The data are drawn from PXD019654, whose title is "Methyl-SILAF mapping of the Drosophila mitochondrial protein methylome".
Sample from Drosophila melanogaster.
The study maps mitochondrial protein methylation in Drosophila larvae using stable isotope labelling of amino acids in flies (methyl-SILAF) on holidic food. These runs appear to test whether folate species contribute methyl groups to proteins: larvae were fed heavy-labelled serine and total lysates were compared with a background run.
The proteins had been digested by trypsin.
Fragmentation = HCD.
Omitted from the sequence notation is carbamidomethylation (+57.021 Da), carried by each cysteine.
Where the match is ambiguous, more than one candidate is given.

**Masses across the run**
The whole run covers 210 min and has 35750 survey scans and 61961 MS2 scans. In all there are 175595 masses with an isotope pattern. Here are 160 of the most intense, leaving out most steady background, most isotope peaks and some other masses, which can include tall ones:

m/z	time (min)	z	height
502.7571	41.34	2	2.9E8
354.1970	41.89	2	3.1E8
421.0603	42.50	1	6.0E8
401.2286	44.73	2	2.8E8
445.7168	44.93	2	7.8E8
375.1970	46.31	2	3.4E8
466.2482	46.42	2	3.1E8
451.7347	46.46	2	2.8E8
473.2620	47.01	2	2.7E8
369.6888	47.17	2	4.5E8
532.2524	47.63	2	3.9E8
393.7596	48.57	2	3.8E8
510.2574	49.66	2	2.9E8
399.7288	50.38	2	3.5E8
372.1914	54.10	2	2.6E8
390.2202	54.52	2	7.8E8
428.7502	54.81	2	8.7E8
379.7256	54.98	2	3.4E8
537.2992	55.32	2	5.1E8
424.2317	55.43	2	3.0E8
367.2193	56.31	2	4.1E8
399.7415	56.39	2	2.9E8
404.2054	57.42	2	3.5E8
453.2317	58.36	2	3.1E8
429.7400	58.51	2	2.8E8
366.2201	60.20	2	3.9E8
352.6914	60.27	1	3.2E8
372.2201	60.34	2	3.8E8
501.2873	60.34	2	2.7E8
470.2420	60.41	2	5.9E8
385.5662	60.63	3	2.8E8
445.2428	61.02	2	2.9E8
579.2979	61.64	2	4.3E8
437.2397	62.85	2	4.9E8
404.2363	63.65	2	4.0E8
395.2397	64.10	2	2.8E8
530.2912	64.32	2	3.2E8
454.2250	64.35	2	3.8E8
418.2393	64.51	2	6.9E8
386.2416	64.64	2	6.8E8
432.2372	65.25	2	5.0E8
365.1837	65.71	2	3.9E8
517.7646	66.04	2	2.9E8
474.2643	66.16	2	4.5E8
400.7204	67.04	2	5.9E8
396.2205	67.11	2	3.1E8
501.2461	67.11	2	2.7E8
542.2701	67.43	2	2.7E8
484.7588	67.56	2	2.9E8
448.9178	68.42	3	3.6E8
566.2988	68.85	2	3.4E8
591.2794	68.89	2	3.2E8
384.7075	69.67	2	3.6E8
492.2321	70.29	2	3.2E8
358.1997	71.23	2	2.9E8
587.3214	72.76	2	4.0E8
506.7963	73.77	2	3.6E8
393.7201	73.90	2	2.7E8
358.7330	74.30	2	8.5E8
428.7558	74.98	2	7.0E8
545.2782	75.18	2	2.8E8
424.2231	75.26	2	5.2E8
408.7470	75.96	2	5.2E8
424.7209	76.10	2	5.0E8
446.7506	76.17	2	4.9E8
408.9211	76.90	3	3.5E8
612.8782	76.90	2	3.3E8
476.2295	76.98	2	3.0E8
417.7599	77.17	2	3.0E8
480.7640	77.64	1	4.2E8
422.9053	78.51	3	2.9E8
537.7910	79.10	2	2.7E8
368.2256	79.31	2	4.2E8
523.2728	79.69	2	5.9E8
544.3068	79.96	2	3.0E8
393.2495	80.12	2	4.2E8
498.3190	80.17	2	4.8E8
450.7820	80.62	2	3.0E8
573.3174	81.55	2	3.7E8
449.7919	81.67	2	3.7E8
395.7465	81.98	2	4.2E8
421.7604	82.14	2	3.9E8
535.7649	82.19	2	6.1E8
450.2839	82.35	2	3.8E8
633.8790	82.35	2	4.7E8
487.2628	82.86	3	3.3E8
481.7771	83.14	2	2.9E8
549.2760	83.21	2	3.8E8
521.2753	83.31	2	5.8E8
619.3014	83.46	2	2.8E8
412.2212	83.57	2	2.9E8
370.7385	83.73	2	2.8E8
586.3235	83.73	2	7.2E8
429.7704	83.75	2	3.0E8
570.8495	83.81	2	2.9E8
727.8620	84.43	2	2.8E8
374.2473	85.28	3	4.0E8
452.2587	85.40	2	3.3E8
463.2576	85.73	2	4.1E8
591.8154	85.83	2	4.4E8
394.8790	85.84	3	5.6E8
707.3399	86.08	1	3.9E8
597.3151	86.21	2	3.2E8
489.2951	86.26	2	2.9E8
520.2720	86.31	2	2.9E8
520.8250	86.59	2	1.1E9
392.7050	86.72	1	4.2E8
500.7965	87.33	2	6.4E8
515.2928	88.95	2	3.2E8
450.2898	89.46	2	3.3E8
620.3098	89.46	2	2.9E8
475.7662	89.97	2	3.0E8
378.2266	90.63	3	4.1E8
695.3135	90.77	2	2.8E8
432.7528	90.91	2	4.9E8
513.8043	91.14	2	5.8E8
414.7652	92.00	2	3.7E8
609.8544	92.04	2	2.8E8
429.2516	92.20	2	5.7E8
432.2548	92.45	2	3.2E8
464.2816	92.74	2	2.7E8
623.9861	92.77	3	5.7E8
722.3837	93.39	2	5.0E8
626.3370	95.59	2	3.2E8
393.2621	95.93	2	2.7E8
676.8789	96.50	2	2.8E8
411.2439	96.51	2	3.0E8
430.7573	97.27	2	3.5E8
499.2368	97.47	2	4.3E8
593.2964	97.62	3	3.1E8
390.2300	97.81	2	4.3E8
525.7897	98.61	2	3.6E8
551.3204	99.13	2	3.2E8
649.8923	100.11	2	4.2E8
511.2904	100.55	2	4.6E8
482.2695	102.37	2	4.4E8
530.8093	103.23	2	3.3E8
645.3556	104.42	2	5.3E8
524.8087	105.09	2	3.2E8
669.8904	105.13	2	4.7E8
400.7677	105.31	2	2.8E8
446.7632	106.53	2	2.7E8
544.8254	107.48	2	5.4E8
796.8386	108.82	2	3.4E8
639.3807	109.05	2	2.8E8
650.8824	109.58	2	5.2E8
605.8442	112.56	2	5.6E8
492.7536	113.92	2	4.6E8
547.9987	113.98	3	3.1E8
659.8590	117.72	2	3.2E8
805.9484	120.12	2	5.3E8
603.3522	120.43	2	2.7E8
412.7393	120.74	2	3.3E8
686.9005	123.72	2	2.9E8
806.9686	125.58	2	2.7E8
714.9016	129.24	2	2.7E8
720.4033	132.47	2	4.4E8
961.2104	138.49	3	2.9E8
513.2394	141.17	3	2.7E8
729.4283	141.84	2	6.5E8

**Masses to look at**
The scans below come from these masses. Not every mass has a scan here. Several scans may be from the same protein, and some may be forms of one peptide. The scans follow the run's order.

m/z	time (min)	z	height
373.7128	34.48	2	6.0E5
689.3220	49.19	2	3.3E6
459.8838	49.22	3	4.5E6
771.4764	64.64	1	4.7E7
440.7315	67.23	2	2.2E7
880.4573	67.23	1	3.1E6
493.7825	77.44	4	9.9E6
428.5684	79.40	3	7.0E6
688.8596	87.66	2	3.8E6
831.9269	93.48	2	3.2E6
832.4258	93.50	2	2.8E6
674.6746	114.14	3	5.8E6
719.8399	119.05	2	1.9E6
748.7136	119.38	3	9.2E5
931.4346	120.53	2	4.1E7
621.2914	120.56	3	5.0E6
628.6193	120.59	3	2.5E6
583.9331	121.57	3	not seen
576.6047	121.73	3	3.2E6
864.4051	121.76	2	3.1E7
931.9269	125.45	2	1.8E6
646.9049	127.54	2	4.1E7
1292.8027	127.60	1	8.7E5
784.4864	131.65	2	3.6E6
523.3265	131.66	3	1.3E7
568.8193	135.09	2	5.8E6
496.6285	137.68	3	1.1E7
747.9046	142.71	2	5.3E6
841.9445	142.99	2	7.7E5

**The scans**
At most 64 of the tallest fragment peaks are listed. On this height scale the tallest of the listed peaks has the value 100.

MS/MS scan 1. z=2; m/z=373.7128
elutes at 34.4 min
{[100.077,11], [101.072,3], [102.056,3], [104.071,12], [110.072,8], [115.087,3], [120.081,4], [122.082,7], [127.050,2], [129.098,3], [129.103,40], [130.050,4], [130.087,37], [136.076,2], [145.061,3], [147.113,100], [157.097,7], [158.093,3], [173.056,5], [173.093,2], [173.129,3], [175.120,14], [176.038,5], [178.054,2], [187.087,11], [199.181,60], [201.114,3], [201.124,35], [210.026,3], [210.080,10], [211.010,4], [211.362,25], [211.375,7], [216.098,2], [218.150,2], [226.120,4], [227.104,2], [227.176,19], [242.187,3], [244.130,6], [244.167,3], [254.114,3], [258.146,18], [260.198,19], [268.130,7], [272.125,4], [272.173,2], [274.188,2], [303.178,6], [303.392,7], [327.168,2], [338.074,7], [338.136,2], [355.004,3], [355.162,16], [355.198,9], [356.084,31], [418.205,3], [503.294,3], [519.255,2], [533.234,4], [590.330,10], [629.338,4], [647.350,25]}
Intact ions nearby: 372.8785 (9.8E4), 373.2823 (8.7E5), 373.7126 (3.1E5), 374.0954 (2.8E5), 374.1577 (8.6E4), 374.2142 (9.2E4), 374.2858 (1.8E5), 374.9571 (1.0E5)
Fragment matches: 175.12 -> y1, 274.19 -> y2, 503.29 -> y4, 590.33 -> y5, 647.35 -> y6, 157.10 -> b2, 244.13 -> b3, 158.09 -> y1-17, 629.34 -> y6-18, 226.12 -> b3-18, 355.16 -> b4-17, 129.10 -> a2, 101.07 -> imm Q
Best match: VGSQTVR (0.95)
Source protein: GEO07745p1 (BcDNA:RE41194, Q9VWT7)

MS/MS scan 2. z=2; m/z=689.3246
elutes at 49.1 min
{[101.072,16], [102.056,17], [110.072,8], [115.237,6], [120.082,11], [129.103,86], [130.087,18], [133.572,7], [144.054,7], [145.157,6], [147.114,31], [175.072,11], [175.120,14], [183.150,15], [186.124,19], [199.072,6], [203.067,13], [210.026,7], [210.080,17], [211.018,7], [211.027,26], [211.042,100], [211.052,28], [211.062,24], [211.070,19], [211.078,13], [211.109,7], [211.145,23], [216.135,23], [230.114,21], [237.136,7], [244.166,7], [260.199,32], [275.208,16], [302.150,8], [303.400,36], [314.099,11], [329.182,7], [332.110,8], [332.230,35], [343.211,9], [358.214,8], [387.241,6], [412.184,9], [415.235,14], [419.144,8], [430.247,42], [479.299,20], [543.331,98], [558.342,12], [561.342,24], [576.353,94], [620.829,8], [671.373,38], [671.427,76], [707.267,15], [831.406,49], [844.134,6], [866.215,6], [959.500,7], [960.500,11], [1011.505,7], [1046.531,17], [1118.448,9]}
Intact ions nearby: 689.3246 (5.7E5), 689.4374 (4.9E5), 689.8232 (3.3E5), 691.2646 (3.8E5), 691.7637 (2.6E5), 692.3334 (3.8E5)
Fragment matches: 147.11 -> y1, 260.20 -> y2, 671.37 -> y6, 831.41 -> y7, 959.50 -> y8, 1046.53 -> y9, 203.07 -> b2, 332.11 -> b3, 419.14 -> b4, 707.27 -> b6, 1118.45 -> b10, 129.10 -> y1-18, 130.09 -> y1-17, 314.10 -> b3-18, 175.07 -> a2, 102.06 -> imm E
Best match: DSESKCPANELK (0.99)
Source protein: Probable cytochrome P450 12a4, mitochondrial (Cyp12a4, Q9VE00)

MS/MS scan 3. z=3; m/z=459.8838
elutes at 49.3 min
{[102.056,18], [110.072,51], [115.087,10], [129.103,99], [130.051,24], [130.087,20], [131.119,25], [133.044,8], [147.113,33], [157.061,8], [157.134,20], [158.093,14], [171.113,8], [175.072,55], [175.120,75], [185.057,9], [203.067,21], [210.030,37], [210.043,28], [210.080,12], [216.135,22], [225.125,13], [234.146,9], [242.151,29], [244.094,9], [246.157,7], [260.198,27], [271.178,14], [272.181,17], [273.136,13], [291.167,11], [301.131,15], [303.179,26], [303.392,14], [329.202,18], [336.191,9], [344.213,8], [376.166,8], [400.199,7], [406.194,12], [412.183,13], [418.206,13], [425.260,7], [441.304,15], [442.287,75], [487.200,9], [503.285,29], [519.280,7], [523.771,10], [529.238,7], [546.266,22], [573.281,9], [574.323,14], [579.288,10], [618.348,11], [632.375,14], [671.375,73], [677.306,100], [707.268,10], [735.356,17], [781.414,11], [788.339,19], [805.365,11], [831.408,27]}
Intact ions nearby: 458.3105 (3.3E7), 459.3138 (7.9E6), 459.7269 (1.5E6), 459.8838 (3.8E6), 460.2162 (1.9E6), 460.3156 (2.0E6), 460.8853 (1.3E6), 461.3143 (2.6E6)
The same neutral mass as scan 2, in a different charge state and at about the same time. The peaks in common include that scan's b2, b6, y1, y2, y6 and y7.
Fragment matches: 147.11 -> y1, 260.20 -> y2, 503.29 -> y4, 574.32 -> y5, 671.38 -> y6, 336.19 -> y6^2, 831.41 -> y7, 523.77 -> y9^2, 203.07 -> b2, 707.27 -> b6, 129.10 -> y1-18, 130.09 -> y1-17, 579.29 -> y10-18^2, 185.06 -> b2-18, 175.07 -> a2, 376.17 -> internal-SKC, 412.18 -> internal-PANE, 102.06 -> imm E, 133.04 -> imm C(cam)
Best match: DSESKCPANELK (0.99)
Source protein: Probable cytochrome P450 12a4, mitochondrial (Cyp12a4, Q9VE00)
Further peaks fit a co-eluting peptide: IQMQDAGR, 2+, precursor 459.73. Ions: 175.12 -> y1, 242.15 -> b2, 303.18 -> y3, 418.21 -> y4, 546.27 -> y5, 677.31 -> y6, 805.37 -> y7

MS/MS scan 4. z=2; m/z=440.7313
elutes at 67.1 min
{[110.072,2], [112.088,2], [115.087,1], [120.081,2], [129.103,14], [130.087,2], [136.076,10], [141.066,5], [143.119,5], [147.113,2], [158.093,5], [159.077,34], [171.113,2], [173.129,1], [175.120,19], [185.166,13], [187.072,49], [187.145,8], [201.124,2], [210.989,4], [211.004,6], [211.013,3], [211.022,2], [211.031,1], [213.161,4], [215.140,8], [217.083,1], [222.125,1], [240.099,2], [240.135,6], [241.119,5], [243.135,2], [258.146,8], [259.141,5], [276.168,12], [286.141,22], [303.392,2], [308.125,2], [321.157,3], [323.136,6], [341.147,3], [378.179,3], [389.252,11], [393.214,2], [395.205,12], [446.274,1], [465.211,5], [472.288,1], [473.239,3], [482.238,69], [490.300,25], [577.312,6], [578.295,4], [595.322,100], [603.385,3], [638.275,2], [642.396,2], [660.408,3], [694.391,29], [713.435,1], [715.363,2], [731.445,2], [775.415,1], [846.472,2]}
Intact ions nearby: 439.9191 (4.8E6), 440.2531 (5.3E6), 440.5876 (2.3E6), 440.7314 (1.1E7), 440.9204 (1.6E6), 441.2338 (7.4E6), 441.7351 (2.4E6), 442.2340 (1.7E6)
Fragment matches: 175.12 -> y1, 395.21 -> y3, 482.24 -> y4, 595.32 -> y5, 694.39 -> y6, 187.07 -> b2, 286.14 -> b3, 158.09 -> y1-17, 321.16 -> y2-17, 378.18 -> y3-17, 465.21 -> y4-17, 577.31 -> y5-18, 578.30 -> y5-17, 159.08 -> a2, 258.15 -> a3, 143.12 -> internal-AV-28, 171.11 -> internal-AV, 173.13 -> internal-LS-28, 185.17 -> internal-VL-28, 201.12 -> internal-LS, 213.16 -> internal-VL, 308.13 -> internal-SGY, 112.09 -> imm R-17, 136.08 -> imm Y
Best match: DAVLSGYR (0.99)
Source protein: Probable cytochrome P450 12a4, mitochondrial (Cyp12a4, Q9VE00)
Further peaks fit a co-eluting peptide: IEKTDAGLTITR, 3+, precursor 439.92. Ions: 243.14 -> b2, 276.17 -> y2, 389.25 -> y3, 490.30 -> y4, 603.39 -> y5, 660.41 -> y6, 715.36 -> b7, 731.45 -> y7, 846.47 -> y8

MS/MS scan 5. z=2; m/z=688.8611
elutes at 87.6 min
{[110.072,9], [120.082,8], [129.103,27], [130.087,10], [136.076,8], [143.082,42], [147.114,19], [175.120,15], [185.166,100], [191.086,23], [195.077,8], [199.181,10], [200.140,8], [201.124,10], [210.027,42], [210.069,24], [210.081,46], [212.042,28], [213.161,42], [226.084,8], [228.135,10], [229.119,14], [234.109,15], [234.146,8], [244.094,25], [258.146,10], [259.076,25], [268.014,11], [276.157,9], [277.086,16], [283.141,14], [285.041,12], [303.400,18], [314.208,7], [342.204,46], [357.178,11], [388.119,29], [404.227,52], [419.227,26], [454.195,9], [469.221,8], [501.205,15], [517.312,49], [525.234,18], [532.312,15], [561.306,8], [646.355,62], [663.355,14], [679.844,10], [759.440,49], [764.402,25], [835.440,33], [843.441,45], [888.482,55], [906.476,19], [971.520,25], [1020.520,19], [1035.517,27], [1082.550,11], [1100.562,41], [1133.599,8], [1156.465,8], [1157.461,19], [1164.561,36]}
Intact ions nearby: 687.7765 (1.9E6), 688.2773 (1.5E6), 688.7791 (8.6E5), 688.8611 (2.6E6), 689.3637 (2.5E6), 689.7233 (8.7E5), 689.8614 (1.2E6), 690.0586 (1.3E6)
Fragment matches: 175.12 -> y1, 404.23 -> y4, 517.31 -> y5, 646.36 -> y6, 759.44 -> y7, 888.48 -> y8, 1035.52 -> y9, 1164.56 -> y10, 213.16 -> b2, 342.20 -> b3, 971.52 -> y9-64, 1100.56 -> y10-64, 185.17 -> a2, 314.21 -> a3
Best match: IVEM(ox)ELELGTAR (0.99)
Source protein: Probable cytochrome P450 12a4, mitochondrial (Cyp12a4, Q9VE00) (or a close relative)

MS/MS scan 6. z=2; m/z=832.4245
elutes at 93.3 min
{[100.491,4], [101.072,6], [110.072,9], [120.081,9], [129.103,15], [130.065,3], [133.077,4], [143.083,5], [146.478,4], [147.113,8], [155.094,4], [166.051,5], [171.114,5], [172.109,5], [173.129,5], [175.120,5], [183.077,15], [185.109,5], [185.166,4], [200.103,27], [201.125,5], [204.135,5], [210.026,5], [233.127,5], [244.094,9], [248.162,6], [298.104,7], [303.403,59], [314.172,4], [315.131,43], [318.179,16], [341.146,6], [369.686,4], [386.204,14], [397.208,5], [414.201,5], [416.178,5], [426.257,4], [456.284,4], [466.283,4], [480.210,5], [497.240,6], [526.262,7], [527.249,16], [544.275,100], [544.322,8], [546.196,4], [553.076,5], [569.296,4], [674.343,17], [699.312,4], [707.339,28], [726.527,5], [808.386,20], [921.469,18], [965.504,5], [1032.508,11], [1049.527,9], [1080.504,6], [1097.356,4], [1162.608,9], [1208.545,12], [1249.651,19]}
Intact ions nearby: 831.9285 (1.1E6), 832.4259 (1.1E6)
Fragment matches: 147.11 -> y1, 204.14 -> y2, 318.18 -> y3, 544.28 -> y5, 707.34 -> y6, 808.39 -> y7, 921.47 -> y8, 1049.53 -> y9, 1162.61 -> y10, 1249.65 -> y11, 200.10 -> b2, 315.13 -> b3, 414.20 -> b4, 129.10 -> y1-18, 526.26 -> y5-18, 527.25 -> y5-17, 1032.51 -> y9-17, 183.08 -> b2-17, 298.10 -> b3-17, 172.11 -> a2, 386.20 -> a4, 173.13 -> internal-SL-28, 201.13 -> internal-SL, 244.09 -> internal-QD, 341.15 -> internal-PEN, 456.28 -> internal-LQLT, 101.07 -> imm Q
Best match: AQDVSLQLTYPENGK via the M+1 peak (0.99)
Source protein: GEO07745p1 (BcDNA:RE41194, Q9VWT7)

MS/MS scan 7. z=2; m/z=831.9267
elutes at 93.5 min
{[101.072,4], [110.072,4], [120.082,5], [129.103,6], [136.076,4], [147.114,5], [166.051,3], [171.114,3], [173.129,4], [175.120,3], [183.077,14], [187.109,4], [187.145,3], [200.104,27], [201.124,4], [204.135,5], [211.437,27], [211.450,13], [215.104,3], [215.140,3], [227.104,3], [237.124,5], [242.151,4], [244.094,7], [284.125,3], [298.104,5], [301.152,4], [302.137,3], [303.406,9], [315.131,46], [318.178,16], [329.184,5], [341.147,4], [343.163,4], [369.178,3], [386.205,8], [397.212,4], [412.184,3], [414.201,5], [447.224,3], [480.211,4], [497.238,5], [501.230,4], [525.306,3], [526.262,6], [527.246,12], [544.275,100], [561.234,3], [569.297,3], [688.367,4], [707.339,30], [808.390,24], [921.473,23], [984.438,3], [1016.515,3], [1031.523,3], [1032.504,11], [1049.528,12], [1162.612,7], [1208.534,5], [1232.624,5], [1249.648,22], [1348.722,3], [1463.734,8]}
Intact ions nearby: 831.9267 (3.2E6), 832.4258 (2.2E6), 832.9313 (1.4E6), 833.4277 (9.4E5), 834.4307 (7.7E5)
Fragment matches: 147.11 -> y1, 204.14 -> y2, 318.18 -> y3, 447.22 -> y4, 544.28 -> y5, 707.34 -> y6, 808.39 -> y7, 921.47 -> y8, 1049.53 -> y9, 1162.61 -> y10, 1249.65 -> y11, 1348.72 -> y12, 1463.73 -> y13, 200.10 -> b2, 315.13 -> b3, 414.20 -> b4, 501.23 -> b5, 129.10 -> y1-18, 187.11 -> y2-17, 301.15 -> y3-17, 526.26 -> y5-18, 527.25 -> y5-17, 1031.52 -> y9-18, 1032.50 -> y9-17, 1232.62 -> y11-17, 183.08 -> b2-17, 298.10 -> b3-17, 386.21 -> a4, 173.13 -> internal-SL-28, 187.15 -> internal-LT-28, 201.12 -> internal-SL, 215.10 -> internal-DV, 215.14 -> internal-LT, 227.10 -> internal-PE, 242.15 -> internal-LQ, 244.09 -> internal-QD, 284.13 -> internal-DVS-18, 302.14 -> internal-DVS, 329.18 -> internal-SLQ, 341.15 -> internal-PEN, 343.16 -> internal-QDV, 101.07 -> imm Q, 136.08 -> imm Y
Best match: AQDVSLQLTYPENGK (0.99)
Source protein: GEO07745p1 (BcDNA:RE41194, Q9VWT7)

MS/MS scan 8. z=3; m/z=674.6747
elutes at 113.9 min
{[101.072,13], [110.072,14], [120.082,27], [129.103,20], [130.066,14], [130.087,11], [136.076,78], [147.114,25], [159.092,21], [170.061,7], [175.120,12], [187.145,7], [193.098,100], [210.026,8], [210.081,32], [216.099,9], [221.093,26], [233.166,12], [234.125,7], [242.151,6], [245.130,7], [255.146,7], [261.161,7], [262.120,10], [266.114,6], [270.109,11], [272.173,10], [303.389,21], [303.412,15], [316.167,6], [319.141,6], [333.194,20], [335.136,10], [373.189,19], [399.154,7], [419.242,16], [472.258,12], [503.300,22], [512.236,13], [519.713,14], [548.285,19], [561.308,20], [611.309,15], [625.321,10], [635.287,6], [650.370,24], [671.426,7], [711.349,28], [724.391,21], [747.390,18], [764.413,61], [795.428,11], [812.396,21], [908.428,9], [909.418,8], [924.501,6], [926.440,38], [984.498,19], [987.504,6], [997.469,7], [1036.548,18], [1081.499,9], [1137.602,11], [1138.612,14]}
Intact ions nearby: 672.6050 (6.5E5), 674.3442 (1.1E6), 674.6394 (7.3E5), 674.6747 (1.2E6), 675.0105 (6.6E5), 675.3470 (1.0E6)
Fragment matches: 175.12 -> y1, 272.17 -> y2, 419.24 -> y3, 548.29 -> y4, 711.35 -> y5, 812.40 -> y6, 926.44 -> y7, 997.47 -> y8, 512.24 -> b5, 625.32 -> b6, 724.39 -> b7, 795.43 -> b8, 255.15 -> y2-17, 908.43 -> y7-18, 909.42 -> y7-17, 1081.50 -> y9-17, 270.11 -> internal-PGD, 399.15 -> internal-PGDE, 611.31 -> internal-PGDELV, 101.07 -> imm Q, 120.08 -> imm F, 136.08 -> imm Y
Best match: IPGDELVAQTANTYEFPR via the M+1 peak (0.99)
Source protein: GEO07745p1 (BcDNA:RE41194, Q9VWT7)

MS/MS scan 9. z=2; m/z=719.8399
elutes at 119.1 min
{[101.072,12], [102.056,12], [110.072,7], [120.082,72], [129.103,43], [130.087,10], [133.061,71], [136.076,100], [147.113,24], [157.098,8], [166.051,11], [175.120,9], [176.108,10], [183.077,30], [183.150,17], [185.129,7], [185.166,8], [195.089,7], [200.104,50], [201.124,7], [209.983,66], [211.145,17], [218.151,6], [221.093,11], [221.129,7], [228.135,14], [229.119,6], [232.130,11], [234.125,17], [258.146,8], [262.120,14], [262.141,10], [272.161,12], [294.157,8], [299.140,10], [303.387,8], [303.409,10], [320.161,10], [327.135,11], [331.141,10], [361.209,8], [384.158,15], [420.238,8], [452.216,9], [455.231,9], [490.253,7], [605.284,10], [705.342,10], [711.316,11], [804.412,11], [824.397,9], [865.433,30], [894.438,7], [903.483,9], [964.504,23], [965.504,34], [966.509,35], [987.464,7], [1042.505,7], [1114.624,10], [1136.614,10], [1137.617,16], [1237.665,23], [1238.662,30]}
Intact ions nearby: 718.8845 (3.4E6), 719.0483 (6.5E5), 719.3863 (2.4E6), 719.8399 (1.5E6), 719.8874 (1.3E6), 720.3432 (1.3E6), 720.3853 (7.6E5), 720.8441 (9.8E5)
Fragment matches: 133.06 -> y1, 232.13 -> y2, 452.22 -> y4, 262.12 -> b2, 711.32 -> b6, 824.40 -> b7, 987.46 -> b8, 331.14 -> b3-18, 234.13 -> a2, 320.16 -> internal-YGV, 384.16 -> internal-YYG, 101.07 -> imm Q, 120.08 -> imm F, 136.08 -> imm Y
Best match: NFSYQALYYGVN (0.99)
Source protein: GEO07745p1 (BcDNA:RE41194, Q9VWT7)
Further peaks fit a co-eluting peptide: GHVIDGVSEFPLVVSDEVQK, 3+, precursor 718.71. Ions: 147.11 -> y1, 195.09 -> b2, 294.16 -> b3, 705.34 -> y6, 804.41 -> y7, 894.44 -> b9, 903.48 -> y8

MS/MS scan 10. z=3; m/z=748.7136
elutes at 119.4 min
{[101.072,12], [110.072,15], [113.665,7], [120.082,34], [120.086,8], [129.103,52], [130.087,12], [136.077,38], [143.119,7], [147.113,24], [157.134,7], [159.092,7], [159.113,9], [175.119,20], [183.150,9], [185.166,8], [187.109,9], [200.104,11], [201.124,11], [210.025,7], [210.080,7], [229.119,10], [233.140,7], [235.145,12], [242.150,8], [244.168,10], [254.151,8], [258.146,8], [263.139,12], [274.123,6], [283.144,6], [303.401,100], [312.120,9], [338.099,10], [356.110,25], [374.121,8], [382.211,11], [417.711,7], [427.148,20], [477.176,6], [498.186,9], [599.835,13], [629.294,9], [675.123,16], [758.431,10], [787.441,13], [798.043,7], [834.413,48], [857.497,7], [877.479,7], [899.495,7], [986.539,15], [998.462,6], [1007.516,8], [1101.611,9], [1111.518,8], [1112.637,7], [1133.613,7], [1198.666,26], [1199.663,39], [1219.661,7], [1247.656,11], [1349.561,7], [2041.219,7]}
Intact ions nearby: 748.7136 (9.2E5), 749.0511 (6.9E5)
Fragment matches: 175.12 -> y1, 834.41 -> y7, 417.71 -> y7^2, 1111.52 -> y9, 758.43 -> b6, 857.50 -> b7, 986.54 -> b8, 1133.61 -> b9, 1247.66 -> b10, 1219.66 -> a10, 120.08 -> imm F, 136.08 -> imm Y
Best match: LIRNFNVEFNYPTENAFR (0.90)
Source protein: Probable cytochrome P450 12a4, mitochondrial (Cyp12a4, Q9VE00)

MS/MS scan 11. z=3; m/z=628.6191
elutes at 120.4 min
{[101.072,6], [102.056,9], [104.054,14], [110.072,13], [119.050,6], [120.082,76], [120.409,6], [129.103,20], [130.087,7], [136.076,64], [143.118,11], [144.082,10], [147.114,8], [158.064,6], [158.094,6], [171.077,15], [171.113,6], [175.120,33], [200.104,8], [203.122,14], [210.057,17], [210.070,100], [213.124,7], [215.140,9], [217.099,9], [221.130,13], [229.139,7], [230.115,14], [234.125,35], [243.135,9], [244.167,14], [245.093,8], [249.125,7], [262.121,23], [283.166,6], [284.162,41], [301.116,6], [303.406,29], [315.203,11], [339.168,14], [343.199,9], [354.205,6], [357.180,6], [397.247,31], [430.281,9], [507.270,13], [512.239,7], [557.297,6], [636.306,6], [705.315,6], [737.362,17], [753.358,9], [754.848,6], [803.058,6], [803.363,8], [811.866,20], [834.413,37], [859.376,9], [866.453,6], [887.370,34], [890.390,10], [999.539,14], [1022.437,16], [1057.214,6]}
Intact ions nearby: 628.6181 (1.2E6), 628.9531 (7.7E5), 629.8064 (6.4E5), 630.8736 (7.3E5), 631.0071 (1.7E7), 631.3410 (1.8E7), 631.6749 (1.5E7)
Compared with scan 10, this peptide measures about 360.28 Da lighter. Shared peaks include that scan's y1 and y7. Moved by the same mass: that scan's b10 to 887.37 (b7 here).
Fragment matches: 175.12 -> y1, 507.27 -> y4, 636.31 -> y5, 737.36 -> y6, 834.41 -> y7, 705.32 -> y11^2, 754.85 -> y12^2, 811.87 -> y13^2, 262.12 -> b2, 887.37 -> b7, 158.09 -> y1-17, 803.36 -> y13-17^2, 245.09 -> b2-17, 234.13 -> a2, 859.38 -> a7, 102.06 -> imm E, 120.08 -> imm F, 136.08 -> imm Y
Best match: NFNVEFNYPTENAFR, carrying a sodium ion in place of a proton (+21.982 Da) at an undetermined site (0.90)
Source protein: Probable cytochrome P450 12a4, mitochondrial (Cyp12a4, Q9VE00)

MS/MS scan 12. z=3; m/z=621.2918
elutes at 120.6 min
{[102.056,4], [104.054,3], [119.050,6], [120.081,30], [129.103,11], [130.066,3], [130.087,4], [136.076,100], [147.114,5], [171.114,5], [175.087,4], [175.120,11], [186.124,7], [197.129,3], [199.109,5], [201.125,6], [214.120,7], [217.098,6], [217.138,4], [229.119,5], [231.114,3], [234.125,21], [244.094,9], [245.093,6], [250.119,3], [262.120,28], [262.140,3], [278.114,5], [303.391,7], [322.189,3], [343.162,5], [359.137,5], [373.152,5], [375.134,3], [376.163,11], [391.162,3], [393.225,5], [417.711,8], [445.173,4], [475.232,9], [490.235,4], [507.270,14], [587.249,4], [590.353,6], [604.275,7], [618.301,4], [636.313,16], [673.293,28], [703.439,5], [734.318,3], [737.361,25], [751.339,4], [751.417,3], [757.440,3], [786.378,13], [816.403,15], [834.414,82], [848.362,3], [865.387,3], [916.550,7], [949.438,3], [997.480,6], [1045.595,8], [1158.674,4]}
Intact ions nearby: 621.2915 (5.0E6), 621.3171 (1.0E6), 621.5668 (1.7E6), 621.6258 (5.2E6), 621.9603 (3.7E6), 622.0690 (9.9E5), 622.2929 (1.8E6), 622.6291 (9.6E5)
Against scan 11, the neutral mass is about 21.98 Da lighter. Shared peaks include scan 11's b2, y1, y4, y5, y6 and y7. Moved by the same mass: scan 11's b7 to 865.39.
Fragment matches: 175.12 -> y1, 322.19 -> y2, 393.23 -> y3, 507.27 -> y4, 636.31 -> y5, 737.36 -> y6, 834.41 -> y7, 417.71 -> y7^2, 997.48 -> y8, 262.12 -> b2, 376.16 -> b3, 475.23 -> b4, 604.28 -> b5, 751.34 -> b6, 865.39 -> b7, 618.30 -> y5-18, 816.40 -> y7-18, 245.09 -> b2-17, 359.14 -> b3-17, 587.25 -> b5-17, 734.32 -> b6-17, 848.36 -> b7-17, 234.13 -> a2, 171.11 -> internal-PT-28, 186.12 -> internal-NV-28, 199.11 -> internal-PT, 201.13 -> internal-VE-28, 214.12 -> internal-NV, 229.12 -> internal-VE, 244.09 -> internal-EN, 250.12 -> internal-NY-28, 278.11 -> internal-NY, 343.16 -> internal-NVE, 373.15 -> internal-EFN-18, 391.16 -> internal-EFN, 490.24 -> internal-FNVE, 102.06 -> imm E, 120.08 -> imm F, 136.08 -> imm Y
Best match: NFNVEFNYPTENAFR (0.99)
Source protein: Probable cytochrome P450 12a4, mitochondrial (Cyp12a4, Q9VE00)

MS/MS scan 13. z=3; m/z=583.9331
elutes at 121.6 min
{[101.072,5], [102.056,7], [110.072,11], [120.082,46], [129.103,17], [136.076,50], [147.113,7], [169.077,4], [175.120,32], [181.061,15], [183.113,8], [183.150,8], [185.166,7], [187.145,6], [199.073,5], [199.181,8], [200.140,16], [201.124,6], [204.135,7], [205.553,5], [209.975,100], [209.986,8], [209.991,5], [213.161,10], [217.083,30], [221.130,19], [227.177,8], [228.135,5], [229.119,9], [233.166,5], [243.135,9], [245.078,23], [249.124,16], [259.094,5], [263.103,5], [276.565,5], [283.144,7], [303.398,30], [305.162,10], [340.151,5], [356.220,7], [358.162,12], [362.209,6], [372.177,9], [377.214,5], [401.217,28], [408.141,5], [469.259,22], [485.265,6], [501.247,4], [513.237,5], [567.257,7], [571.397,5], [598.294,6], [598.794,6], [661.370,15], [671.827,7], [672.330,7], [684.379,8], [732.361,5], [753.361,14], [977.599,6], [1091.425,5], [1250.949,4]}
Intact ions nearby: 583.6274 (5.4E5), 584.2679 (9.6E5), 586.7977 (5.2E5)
Fragment matches: 175.12 -> y1, 401.22 -> y3, 661.37 -> y5, 598.29 -> y10^2, 671.83 -> y11^2, 753.36 -> y12^2, 245.08 -> b2, 408.14 -> b3, 217.08 -> a2, 101.07 -> imm Q, 102.06 -> imm E, 120.08 -> imm F, 136.08 -> imm Y, 598.79 -> y10^2 isotope, 672.33 -> y11^2 isotope
Best match: DEYFPQASEFLPER and a sodium ion in place of a proton (+21.982 Da), position not fixed by the fragments (0.40)
Source protein: Probable cytochrome P450 12a4, mitochondrial (Cyp12a4, Q9VE00), if the peptide is right

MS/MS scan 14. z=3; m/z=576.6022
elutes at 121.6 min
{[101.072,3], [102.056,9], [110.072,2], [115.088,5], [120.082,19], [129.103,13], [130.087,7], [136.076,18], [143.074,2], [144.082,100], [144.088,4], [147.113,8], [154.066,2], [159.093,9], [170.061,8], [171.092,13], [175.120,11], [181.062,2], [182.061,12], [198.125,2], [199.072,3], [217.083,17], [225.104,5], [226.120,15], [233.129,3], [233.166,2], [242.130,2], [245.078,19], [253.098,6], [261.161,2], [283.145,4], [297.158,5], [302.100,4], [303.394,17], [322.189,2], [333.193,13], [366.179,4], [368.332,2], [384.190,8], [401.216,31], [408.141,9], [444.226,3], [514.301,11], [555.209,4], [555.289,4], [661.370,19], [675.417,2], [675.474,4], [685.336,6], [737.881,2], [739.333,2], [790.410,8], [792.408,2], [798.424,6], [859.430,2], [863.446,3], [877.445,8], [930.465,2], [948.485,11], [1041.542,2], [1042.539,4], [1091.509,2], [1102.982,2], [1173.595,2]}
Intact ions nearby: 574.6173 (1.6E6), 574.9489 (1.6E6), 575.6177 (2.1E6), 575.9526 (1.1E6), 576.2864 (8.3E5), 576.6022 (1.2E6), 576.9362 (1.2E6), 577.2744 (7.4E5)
Fragment matches: 175.12 -> y1, 401.22 -> y3, 514.30 -> y4, 661.37 -> y5, 790.41 -> y6, 877.45 -> y7, 948.49 -> y8, 1173.60 -> y10, 245.08 -> b2, 408.14 -> b3, 555.21 -> b4, 384.19 -> y3-17, 859.43 -> y7-18, 930.47 -> y8-18, 217.08 -> a2, 297.16 -> internal-PQA, 444.23 -> internal-FPQA, 101.07 -> imm Q, 102.06 -> imm E, 120.08 -> imm F, 136.08 -> imm Y
Best match: DEYFPQASEFLPER (0.99)
Source protein: Probable cytochrome P450 12a4, mitochondrial (Cyp12a4, Q9VE00)

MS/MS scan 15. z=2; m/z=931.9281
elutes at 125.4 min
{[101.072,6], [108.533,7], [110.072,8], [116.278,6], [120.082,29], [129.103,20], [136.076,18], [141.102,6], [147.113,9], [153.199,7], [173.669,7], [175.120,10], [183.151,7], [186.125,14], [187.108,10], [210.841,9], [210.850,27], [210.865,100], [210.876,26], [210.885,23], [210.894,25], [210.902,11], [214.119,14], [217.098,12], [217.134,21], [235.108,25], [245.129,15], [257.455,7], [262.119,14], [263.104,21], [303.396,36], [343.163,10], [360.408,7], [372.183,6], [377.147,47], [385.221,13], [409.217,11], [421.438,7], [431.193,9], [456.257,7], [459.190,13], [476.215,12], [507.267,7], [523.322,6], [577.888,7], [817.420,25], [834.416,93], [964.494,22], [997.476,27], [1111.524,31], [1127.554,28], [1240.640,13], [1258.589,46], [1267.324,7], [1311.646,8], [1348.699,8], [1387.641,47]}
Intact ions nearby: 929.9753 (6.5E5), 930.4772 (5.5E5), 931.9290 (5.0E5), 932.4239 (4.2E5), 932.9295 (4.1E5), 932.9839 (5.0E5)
Relative to scan 12, the neutral mass is about 0.99 Da heavier. The peaks in common include scan 12's y1, y4, y7 and y8. Shifted by that mass: that scan's b2 to 263.10, b3 to 377.15, b4 to 476.22.
Fragment matches: 175.12 -> y1, 507.27 -> y4, 834.42 -> y7, 997.48 -> y8, 1111.52 -> y9, 1258.59 -> y10, 1387.64 -> y11, 263.10 -> b2, 377.15 -> b3, 476.22 -> b4, 459.19 -> b4-17, 235.11 -> a2, 343.16 -> internal-NVE, 120.08 -> imm F, 136.08 -> imm Y
Best match: N(deam)FNVEFNYPTENAFR (0.55); NFN(deam)VEFNYPTENAFR (0.40)
Source protein: Probable cytochrome P450 12a4, mitochondrial (Cyp12a4, Q9VE00)

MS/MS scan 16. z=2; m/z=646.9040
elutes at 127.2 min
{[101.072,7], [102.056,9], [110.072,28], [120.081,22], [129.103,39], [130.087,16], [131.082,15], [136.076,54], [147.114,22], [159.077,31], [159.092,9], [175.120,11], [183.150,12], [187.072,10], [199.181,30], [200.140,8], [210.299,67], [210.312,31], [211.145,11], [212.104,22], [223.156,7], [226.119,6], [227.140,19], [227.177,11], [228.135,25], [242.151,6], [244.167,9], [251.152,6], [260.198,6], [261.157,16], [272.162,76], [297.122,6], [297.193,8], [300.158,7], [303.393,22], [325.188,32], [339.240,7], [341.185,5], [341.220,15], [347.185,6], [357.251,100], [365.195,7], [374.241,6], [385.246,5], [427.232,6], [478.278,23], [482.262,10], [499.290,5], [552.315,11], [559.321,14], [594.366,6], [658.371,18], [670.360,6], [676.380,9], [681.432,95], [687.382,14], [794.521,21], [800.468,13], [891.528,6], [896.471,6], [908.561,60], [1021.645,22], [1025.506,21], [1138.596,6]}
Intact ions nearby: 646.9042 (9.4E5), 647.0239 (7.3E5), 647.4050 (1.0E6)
Fragment matches: 147.11 -> y1, 260.20 -> y2, 357.25 -> y3, 681.43 -> y6, 341.22 -> y6^2, 794.52 -> y7, 908.56 -> y8, 1021.65 -> y9, 159.08 -> b2, 272.16 -> b3, 385.25 -> b4, 499.29 -> b5, 129.10 -> y1-18, 130.09 -> y1-17, 339.24 -> y3-18, 891.53 -> y8-17, 482.26 -> b5-17, 594.37 -> b6-18, 131.08 -> a2, 244.17 -> a3, 183.15 -> internal-LP-28, 199.18 -> internal-LI-28, 200.14 -> internal-IN-28, 211.15 -> internal-LP, 212.10 -> internal-PN, 227.18 -> internal-LI, 228.14 -> internal-IN, 325.19 -> internal-NLP
Best match: SALINLPNIPLK (0.99)
Source protein: Probable cytochrome P450 12a4, mitochondrial (Cyp12a4, Q9VE00) (or a close relative)

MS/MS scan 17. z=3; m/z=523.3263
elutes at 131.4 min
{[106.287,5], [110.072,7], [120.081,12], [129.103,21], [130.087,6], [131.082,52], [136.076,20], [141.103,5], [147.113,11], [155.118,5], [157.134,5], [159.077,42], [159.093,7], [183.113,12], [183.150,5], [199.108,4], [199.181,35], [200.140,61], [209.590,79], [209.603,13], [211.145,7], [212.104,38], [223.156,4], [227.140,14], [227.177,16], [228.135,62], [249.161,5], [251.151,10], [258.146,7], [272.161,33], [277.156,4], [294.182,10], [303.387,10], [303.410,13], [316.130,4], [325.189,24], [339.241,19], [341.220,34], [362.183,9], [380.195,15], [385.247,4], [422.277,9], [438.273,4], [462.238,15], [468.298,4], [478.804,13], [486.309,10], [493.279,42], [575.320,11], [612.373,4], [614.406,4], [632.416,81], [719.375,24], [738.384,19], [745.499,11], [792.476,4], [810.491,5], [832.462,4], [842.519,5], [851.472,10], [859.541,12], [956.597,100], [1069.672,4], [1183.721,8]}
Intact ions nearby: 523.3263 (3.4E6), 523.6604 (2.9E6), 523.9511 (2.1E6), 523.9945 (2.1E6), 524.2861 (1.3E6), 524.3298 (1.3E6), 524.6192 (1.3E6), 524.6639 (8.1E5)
Against scan 16, the neutral mass is about 275.16 Da heavier. Shared peaks include scan 16's b2, b3, b4 and y1. Moved by the same mass, divided by the ion's charge: scan 16's y3 to 632.42 (y5 here), y6 to 956.60 (y8 here), y6^2 to 478.80 (y8^2 here), y7 to 1069.67 (y9 here), y8 to 1183.72 (y10 here).
Fragment matches: 147.11 -> y1, 294.18 -> y2, 422.28 -> y3, 632.42 -> y5, 745.50 -> y6, 859.54 -> y7, 956.60 -> y8, 478.80 -> y8^2, 1069.67 -> y9, 1183.72 -> y10, 159.08 -> b2, 272.16 -> b3, 385.25 -> b4, 612.37 -> b6, 129.10 -> y1-18, 130.09 -> y1-17, 277.16 -> y2-17, 842.52 -> y7-17, 131.08 -> a2, 325.19 -> internal-NLP, 339.24 -> internal-PLK, 341.22 -> internal-LIN, 438.27 -> internal-INLP, 486.31 -> internal-PLKF, 120.08 -> imm F
Best match: SALINLPNIPLKFK (0.99)
Source protein: Probable cytochrome P450 12a4, mitochondrial (Cyp12a4, Q9VE00) (or a close relative)

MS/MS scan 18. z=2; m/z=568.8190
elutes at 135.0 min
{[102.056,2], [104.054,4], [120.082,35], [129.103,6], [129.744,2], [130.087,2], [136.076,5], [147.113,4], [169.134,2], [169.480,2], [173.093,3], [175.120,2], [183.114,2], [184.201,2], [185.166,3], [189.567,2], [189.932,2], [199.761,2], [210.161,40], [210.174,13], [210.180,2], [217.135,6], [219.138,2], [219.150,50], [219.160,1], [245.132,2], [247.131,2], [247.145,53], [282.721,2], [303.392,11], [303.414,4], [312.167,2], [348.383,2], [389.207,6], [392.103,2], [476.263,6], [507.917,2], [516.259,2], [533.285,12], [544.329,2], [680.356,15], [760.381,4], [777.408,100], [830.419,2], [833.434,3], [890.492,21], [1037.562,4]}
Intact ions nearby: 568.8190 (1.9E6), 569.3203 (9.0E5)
Fragment matches: 175.12 -> y1, 476.26 -> y4, 533.29 -> y5, 680.36 -> y6, 777.41 -> y7, 389.21 -> y7^2, 890.49 -> y8, 1037.56 -> y9, 247.15 -> b2, 312.17 -> y3-17, 516.26 -> y5-17, 760.38 -> y7-17, 219.15 -> a2, 217.14 -> internal-PF-28, 245.13 -> internal-PF, 120.08 -> imm F
Best match: VFLPFGFGPR (0.99)
Source protein: Probable cytochrome P450 12a4, mitochondrial (Cyp12a4, Q9VE00) (or a close relative)

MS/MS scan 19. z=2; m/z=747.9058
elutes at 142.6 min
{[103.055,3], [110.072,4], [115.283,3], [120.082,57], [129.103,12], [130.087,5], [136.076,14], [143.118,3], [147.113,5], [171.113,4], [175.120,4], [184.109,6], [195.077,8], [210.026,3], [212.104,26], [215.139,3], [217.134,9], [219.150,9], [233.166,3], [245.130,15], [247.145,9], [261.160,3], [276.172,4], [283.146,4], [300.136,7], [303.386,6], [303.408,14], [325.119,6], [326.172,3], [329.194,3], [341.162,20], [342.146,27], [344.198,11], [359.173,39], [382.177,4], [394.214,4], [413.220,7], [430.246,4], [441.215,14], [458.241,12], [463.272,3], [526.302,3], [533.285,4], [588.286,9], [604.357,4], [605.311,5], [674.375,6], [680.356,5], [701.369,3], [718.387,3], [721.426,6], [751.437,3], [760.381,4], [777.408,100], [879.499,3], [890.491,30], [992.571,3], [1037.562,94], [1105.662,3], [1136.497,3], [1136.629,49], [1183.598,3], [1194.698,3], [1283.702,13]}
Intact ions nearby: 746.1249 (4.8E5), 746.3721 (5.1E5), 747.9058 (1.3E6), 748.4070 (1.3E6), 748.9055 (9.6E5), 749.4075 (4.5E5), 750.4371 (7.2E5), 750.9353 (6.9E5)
Against scan 18, the neutral mass is about 358.17 Da heavier. The peaks in common include that scan's y1, y5, y6, y7, y8 and y9. Moved by the same mass: scan 18's b2 to 605.31 (b5 here).
Fragment matches: 175.12 -> y1, 329.19 -> y3, 533.29 -> y5, 680.36 -> y6, 777.41 -> y7, 890.49 -> y8, 1037.56 -> y9, 1136.63 -> y10, 1283.70 -> y11, 212.10 -> b2, 359.17 -> b3, 458.24 -> b4, 605.31 -> b5, 760.38 -> y7-17, 195.08 -> b2-17, 341.16 -> b3-18, 342.15 -> b3-17, 441.22 -> b4-17, 588.29 -> b5-17, 701.37 -> b6-17, 184.11 -> a2, 430.25 -> a4, 217.13 -> internal-PF-28, 219.15 -> internal-FV-28, 233.17 -> internal-FL-28, 245.13 -> internal-PF, 247.15 -> internal-FV, 261.16 -> internal-FL, 344.20 -> internal-PFV, 394.21 -> internal-FVF, 120.08 -> imm F
Best match: NPFVFLPFGFGPR (0.90)
Source protein: Probable cytochrome P450 12a4, mitochondrial (Cyp12a4, Q9VE00) (or a close relative)

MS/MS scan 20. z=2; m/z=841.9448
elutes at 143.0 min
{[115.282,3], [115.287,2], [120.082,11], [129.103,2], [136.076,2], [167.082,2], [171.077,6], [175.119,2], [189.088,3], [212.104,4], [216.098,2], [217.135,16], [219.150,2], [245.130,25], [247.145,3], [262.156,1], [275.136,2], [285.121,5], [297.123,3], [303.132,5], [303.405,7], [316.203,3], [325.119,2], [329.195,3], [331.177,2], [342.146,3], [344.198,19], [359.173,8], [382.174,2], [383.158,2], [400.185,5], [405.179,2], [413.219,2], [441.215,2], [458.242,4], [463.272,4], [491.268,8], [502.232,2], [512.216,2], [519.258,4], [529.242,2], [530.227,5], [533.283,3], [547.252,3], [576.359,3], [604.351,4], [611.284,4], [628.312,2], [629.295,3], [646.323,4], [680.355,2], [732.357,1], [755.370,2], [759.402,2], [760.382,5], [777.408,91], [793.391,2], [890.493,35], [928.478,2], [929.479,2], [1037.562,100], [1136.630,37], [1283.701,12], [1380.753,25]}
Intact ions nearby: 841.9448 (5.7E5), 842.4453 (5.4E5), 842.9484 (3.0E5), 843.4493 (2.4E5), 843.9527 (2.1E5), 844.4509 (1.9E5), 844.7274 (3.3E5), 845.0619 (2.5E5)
Compared with scan 19, this peptide measures about 188.08 Da heavier. Recurring here: scan 19's y3, y5, y6, y7, y8, y9, y10 and y11. Shifted by that mass: scan 19's b2 to 400.19 (b4 here), b3 to 547.25 (b5 here), b4 to 646.32 (b6 here), b5 to 793.39 (b7 here).
Fragment matches: 175.12 -> y1, 329.20 -> y3, 533.28 -> y5, 680.36 -> y6, 777.41 -> y7, 890.49 -> y8, 1037.56 -> y9, 1136.63 -> y10, 1283.70 -> y11, 1380.75 -> y12, 189.09 -> b2, 303.13 -> b3, 400.19 -> b4, 547.25 -> b5, 646.32 -> b6, 793.39 -> b7, 760.38 -> y7-17, 171.08 -> b2-18, 285.12 -> b3-18, 382.17 -> b4-18, 383.16 -> b4-17, 529.24 -> b5-18, 530.23 -> b5-17, 628.31 -> b6-18, 629.30 -> b6-17, 275.14 -> a3, 519.26 -> a5, 212.10 -> internal-NP, 216.10 -> internal-TN, 217.14 -> internal-PF-28, 219.15 -> internal-FV-28, 245.13 -> internal-PF, 247.15 -> internal-FV, 344.20 -> internal-PFV, 359.17 -> internal-NPF, 458.24 -> internal-NPFV, 491.27 -> internal-PFVF, 604.35 -> internal-PFVFL, 120.08 -> imm F
Best match: STNPFVFLPFGFGPR (0.99)
Source protein: Probable cytochrome P450 12a4, mitochondrial (Cyp12a4, Q9VE00)

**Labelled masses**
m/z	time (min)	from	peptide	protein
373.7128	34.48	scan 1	VGSQTVR	GEO07745p1 (Q9VWT7)
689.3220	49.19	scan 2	DSESKCPANELK	Cyp12a4
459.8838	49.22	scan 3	DSESKCPANELK	Cyp12a4
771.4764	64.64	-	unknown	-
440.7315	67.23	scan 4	DAVLSGYR	Cyp12a4
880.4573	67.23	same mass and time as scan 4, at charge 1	DAVLSGYR	Cyp12a4
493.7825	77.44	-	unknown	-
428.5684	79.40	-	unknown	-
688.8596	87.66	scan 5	IVEM(ox)ELELGTAR	Cyp12a4 (or a close relative)
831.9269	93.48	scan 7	AQDVSLQLTYPENGK	GEO07745p1 (Q9VWT7)
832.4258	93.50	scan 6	AQDVSLQLTYPENGK via the M+1 peak	GEO07745p1 (Q9VWT7)
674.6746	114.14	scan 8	IPGDELVAQTANTYEFPR via the M+1 peak	GEO07745p1 (Q9VWT7)
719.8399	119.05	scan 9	NFSYQALYYGVN	GEO07745p1 (Q9VWT7)
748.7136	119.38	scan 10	LIRNFNVEFNYPTENAFR	Cyp12a4
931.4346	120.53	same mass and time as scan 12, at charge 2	NFNVEFNYPTENAFR	Cyp12a4
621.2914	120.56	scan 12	NFNVEFNYPTENAFR	Cyp12a4
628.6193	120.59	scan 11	NFNVEFNYPTENAFR + a sodium ion in place of a proton (+21.982 Da) (site open)	Cyp12a4
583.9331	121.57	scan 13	DEYFPQASEFLPER + a sodium ion in place of a proton (+21.982 Da) (site open) (only a guess)	Cyp12a4, if the peptide is right
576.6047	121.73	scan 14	DEYFPQASEFLPER	Cyp12a4
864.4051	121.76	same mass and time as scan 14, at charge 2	DEYFPQASEFLPER	Cyp12a4
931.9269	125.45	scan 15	N(deam)FNVEFNYPTENAFR (site uncertain)	Cyp12a4
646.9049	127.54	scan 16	SALINLPNIPLK	Cyp12a4 (or a close relative)
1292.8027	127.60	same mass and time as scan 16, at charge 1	SALINLPNIPLK	Cyp12a4 (or a close relative)
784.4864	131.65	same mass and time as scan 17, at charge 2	SALINLPNIPLKFK	Cyp12a4 (or a close relative)
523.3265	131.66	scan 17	SALINLPNIPLKFK	Cyp12a4 (or a close relative)
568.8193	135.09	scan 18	VFLPFGFGPR	Cyp12a4 (or a close relative)
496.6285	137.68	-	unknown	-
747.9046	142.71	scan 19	NPFVFLPFGFGPR	Cyp12a4 (or a close relative)
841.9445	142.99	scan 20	STNPFVFLPFGFGPR	Cyp12a4

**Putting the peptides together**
- Scans 1, 6, 7, 8 and 9: 4 peptides of GEO07745p1 (BcDNA:RE41194, Q9VWT7). These scans cover residues 64-70, 77-109 and 152-163 of its 163 residues.
- Scans 2, 3, 4, 5, 10, 11, 12, 14, 15, 16, 17, 18, 19 and 20: 11 peptides of Probable cytochrome P450 12a4, mitochondrial (Cyp12a4, Q9VE00). These scans cover residues 409-416, 434-447, 454-480 and 487-530 of its 536 residues. 5 of the peptides could also come from a close relative. Scan 13 may belong here too.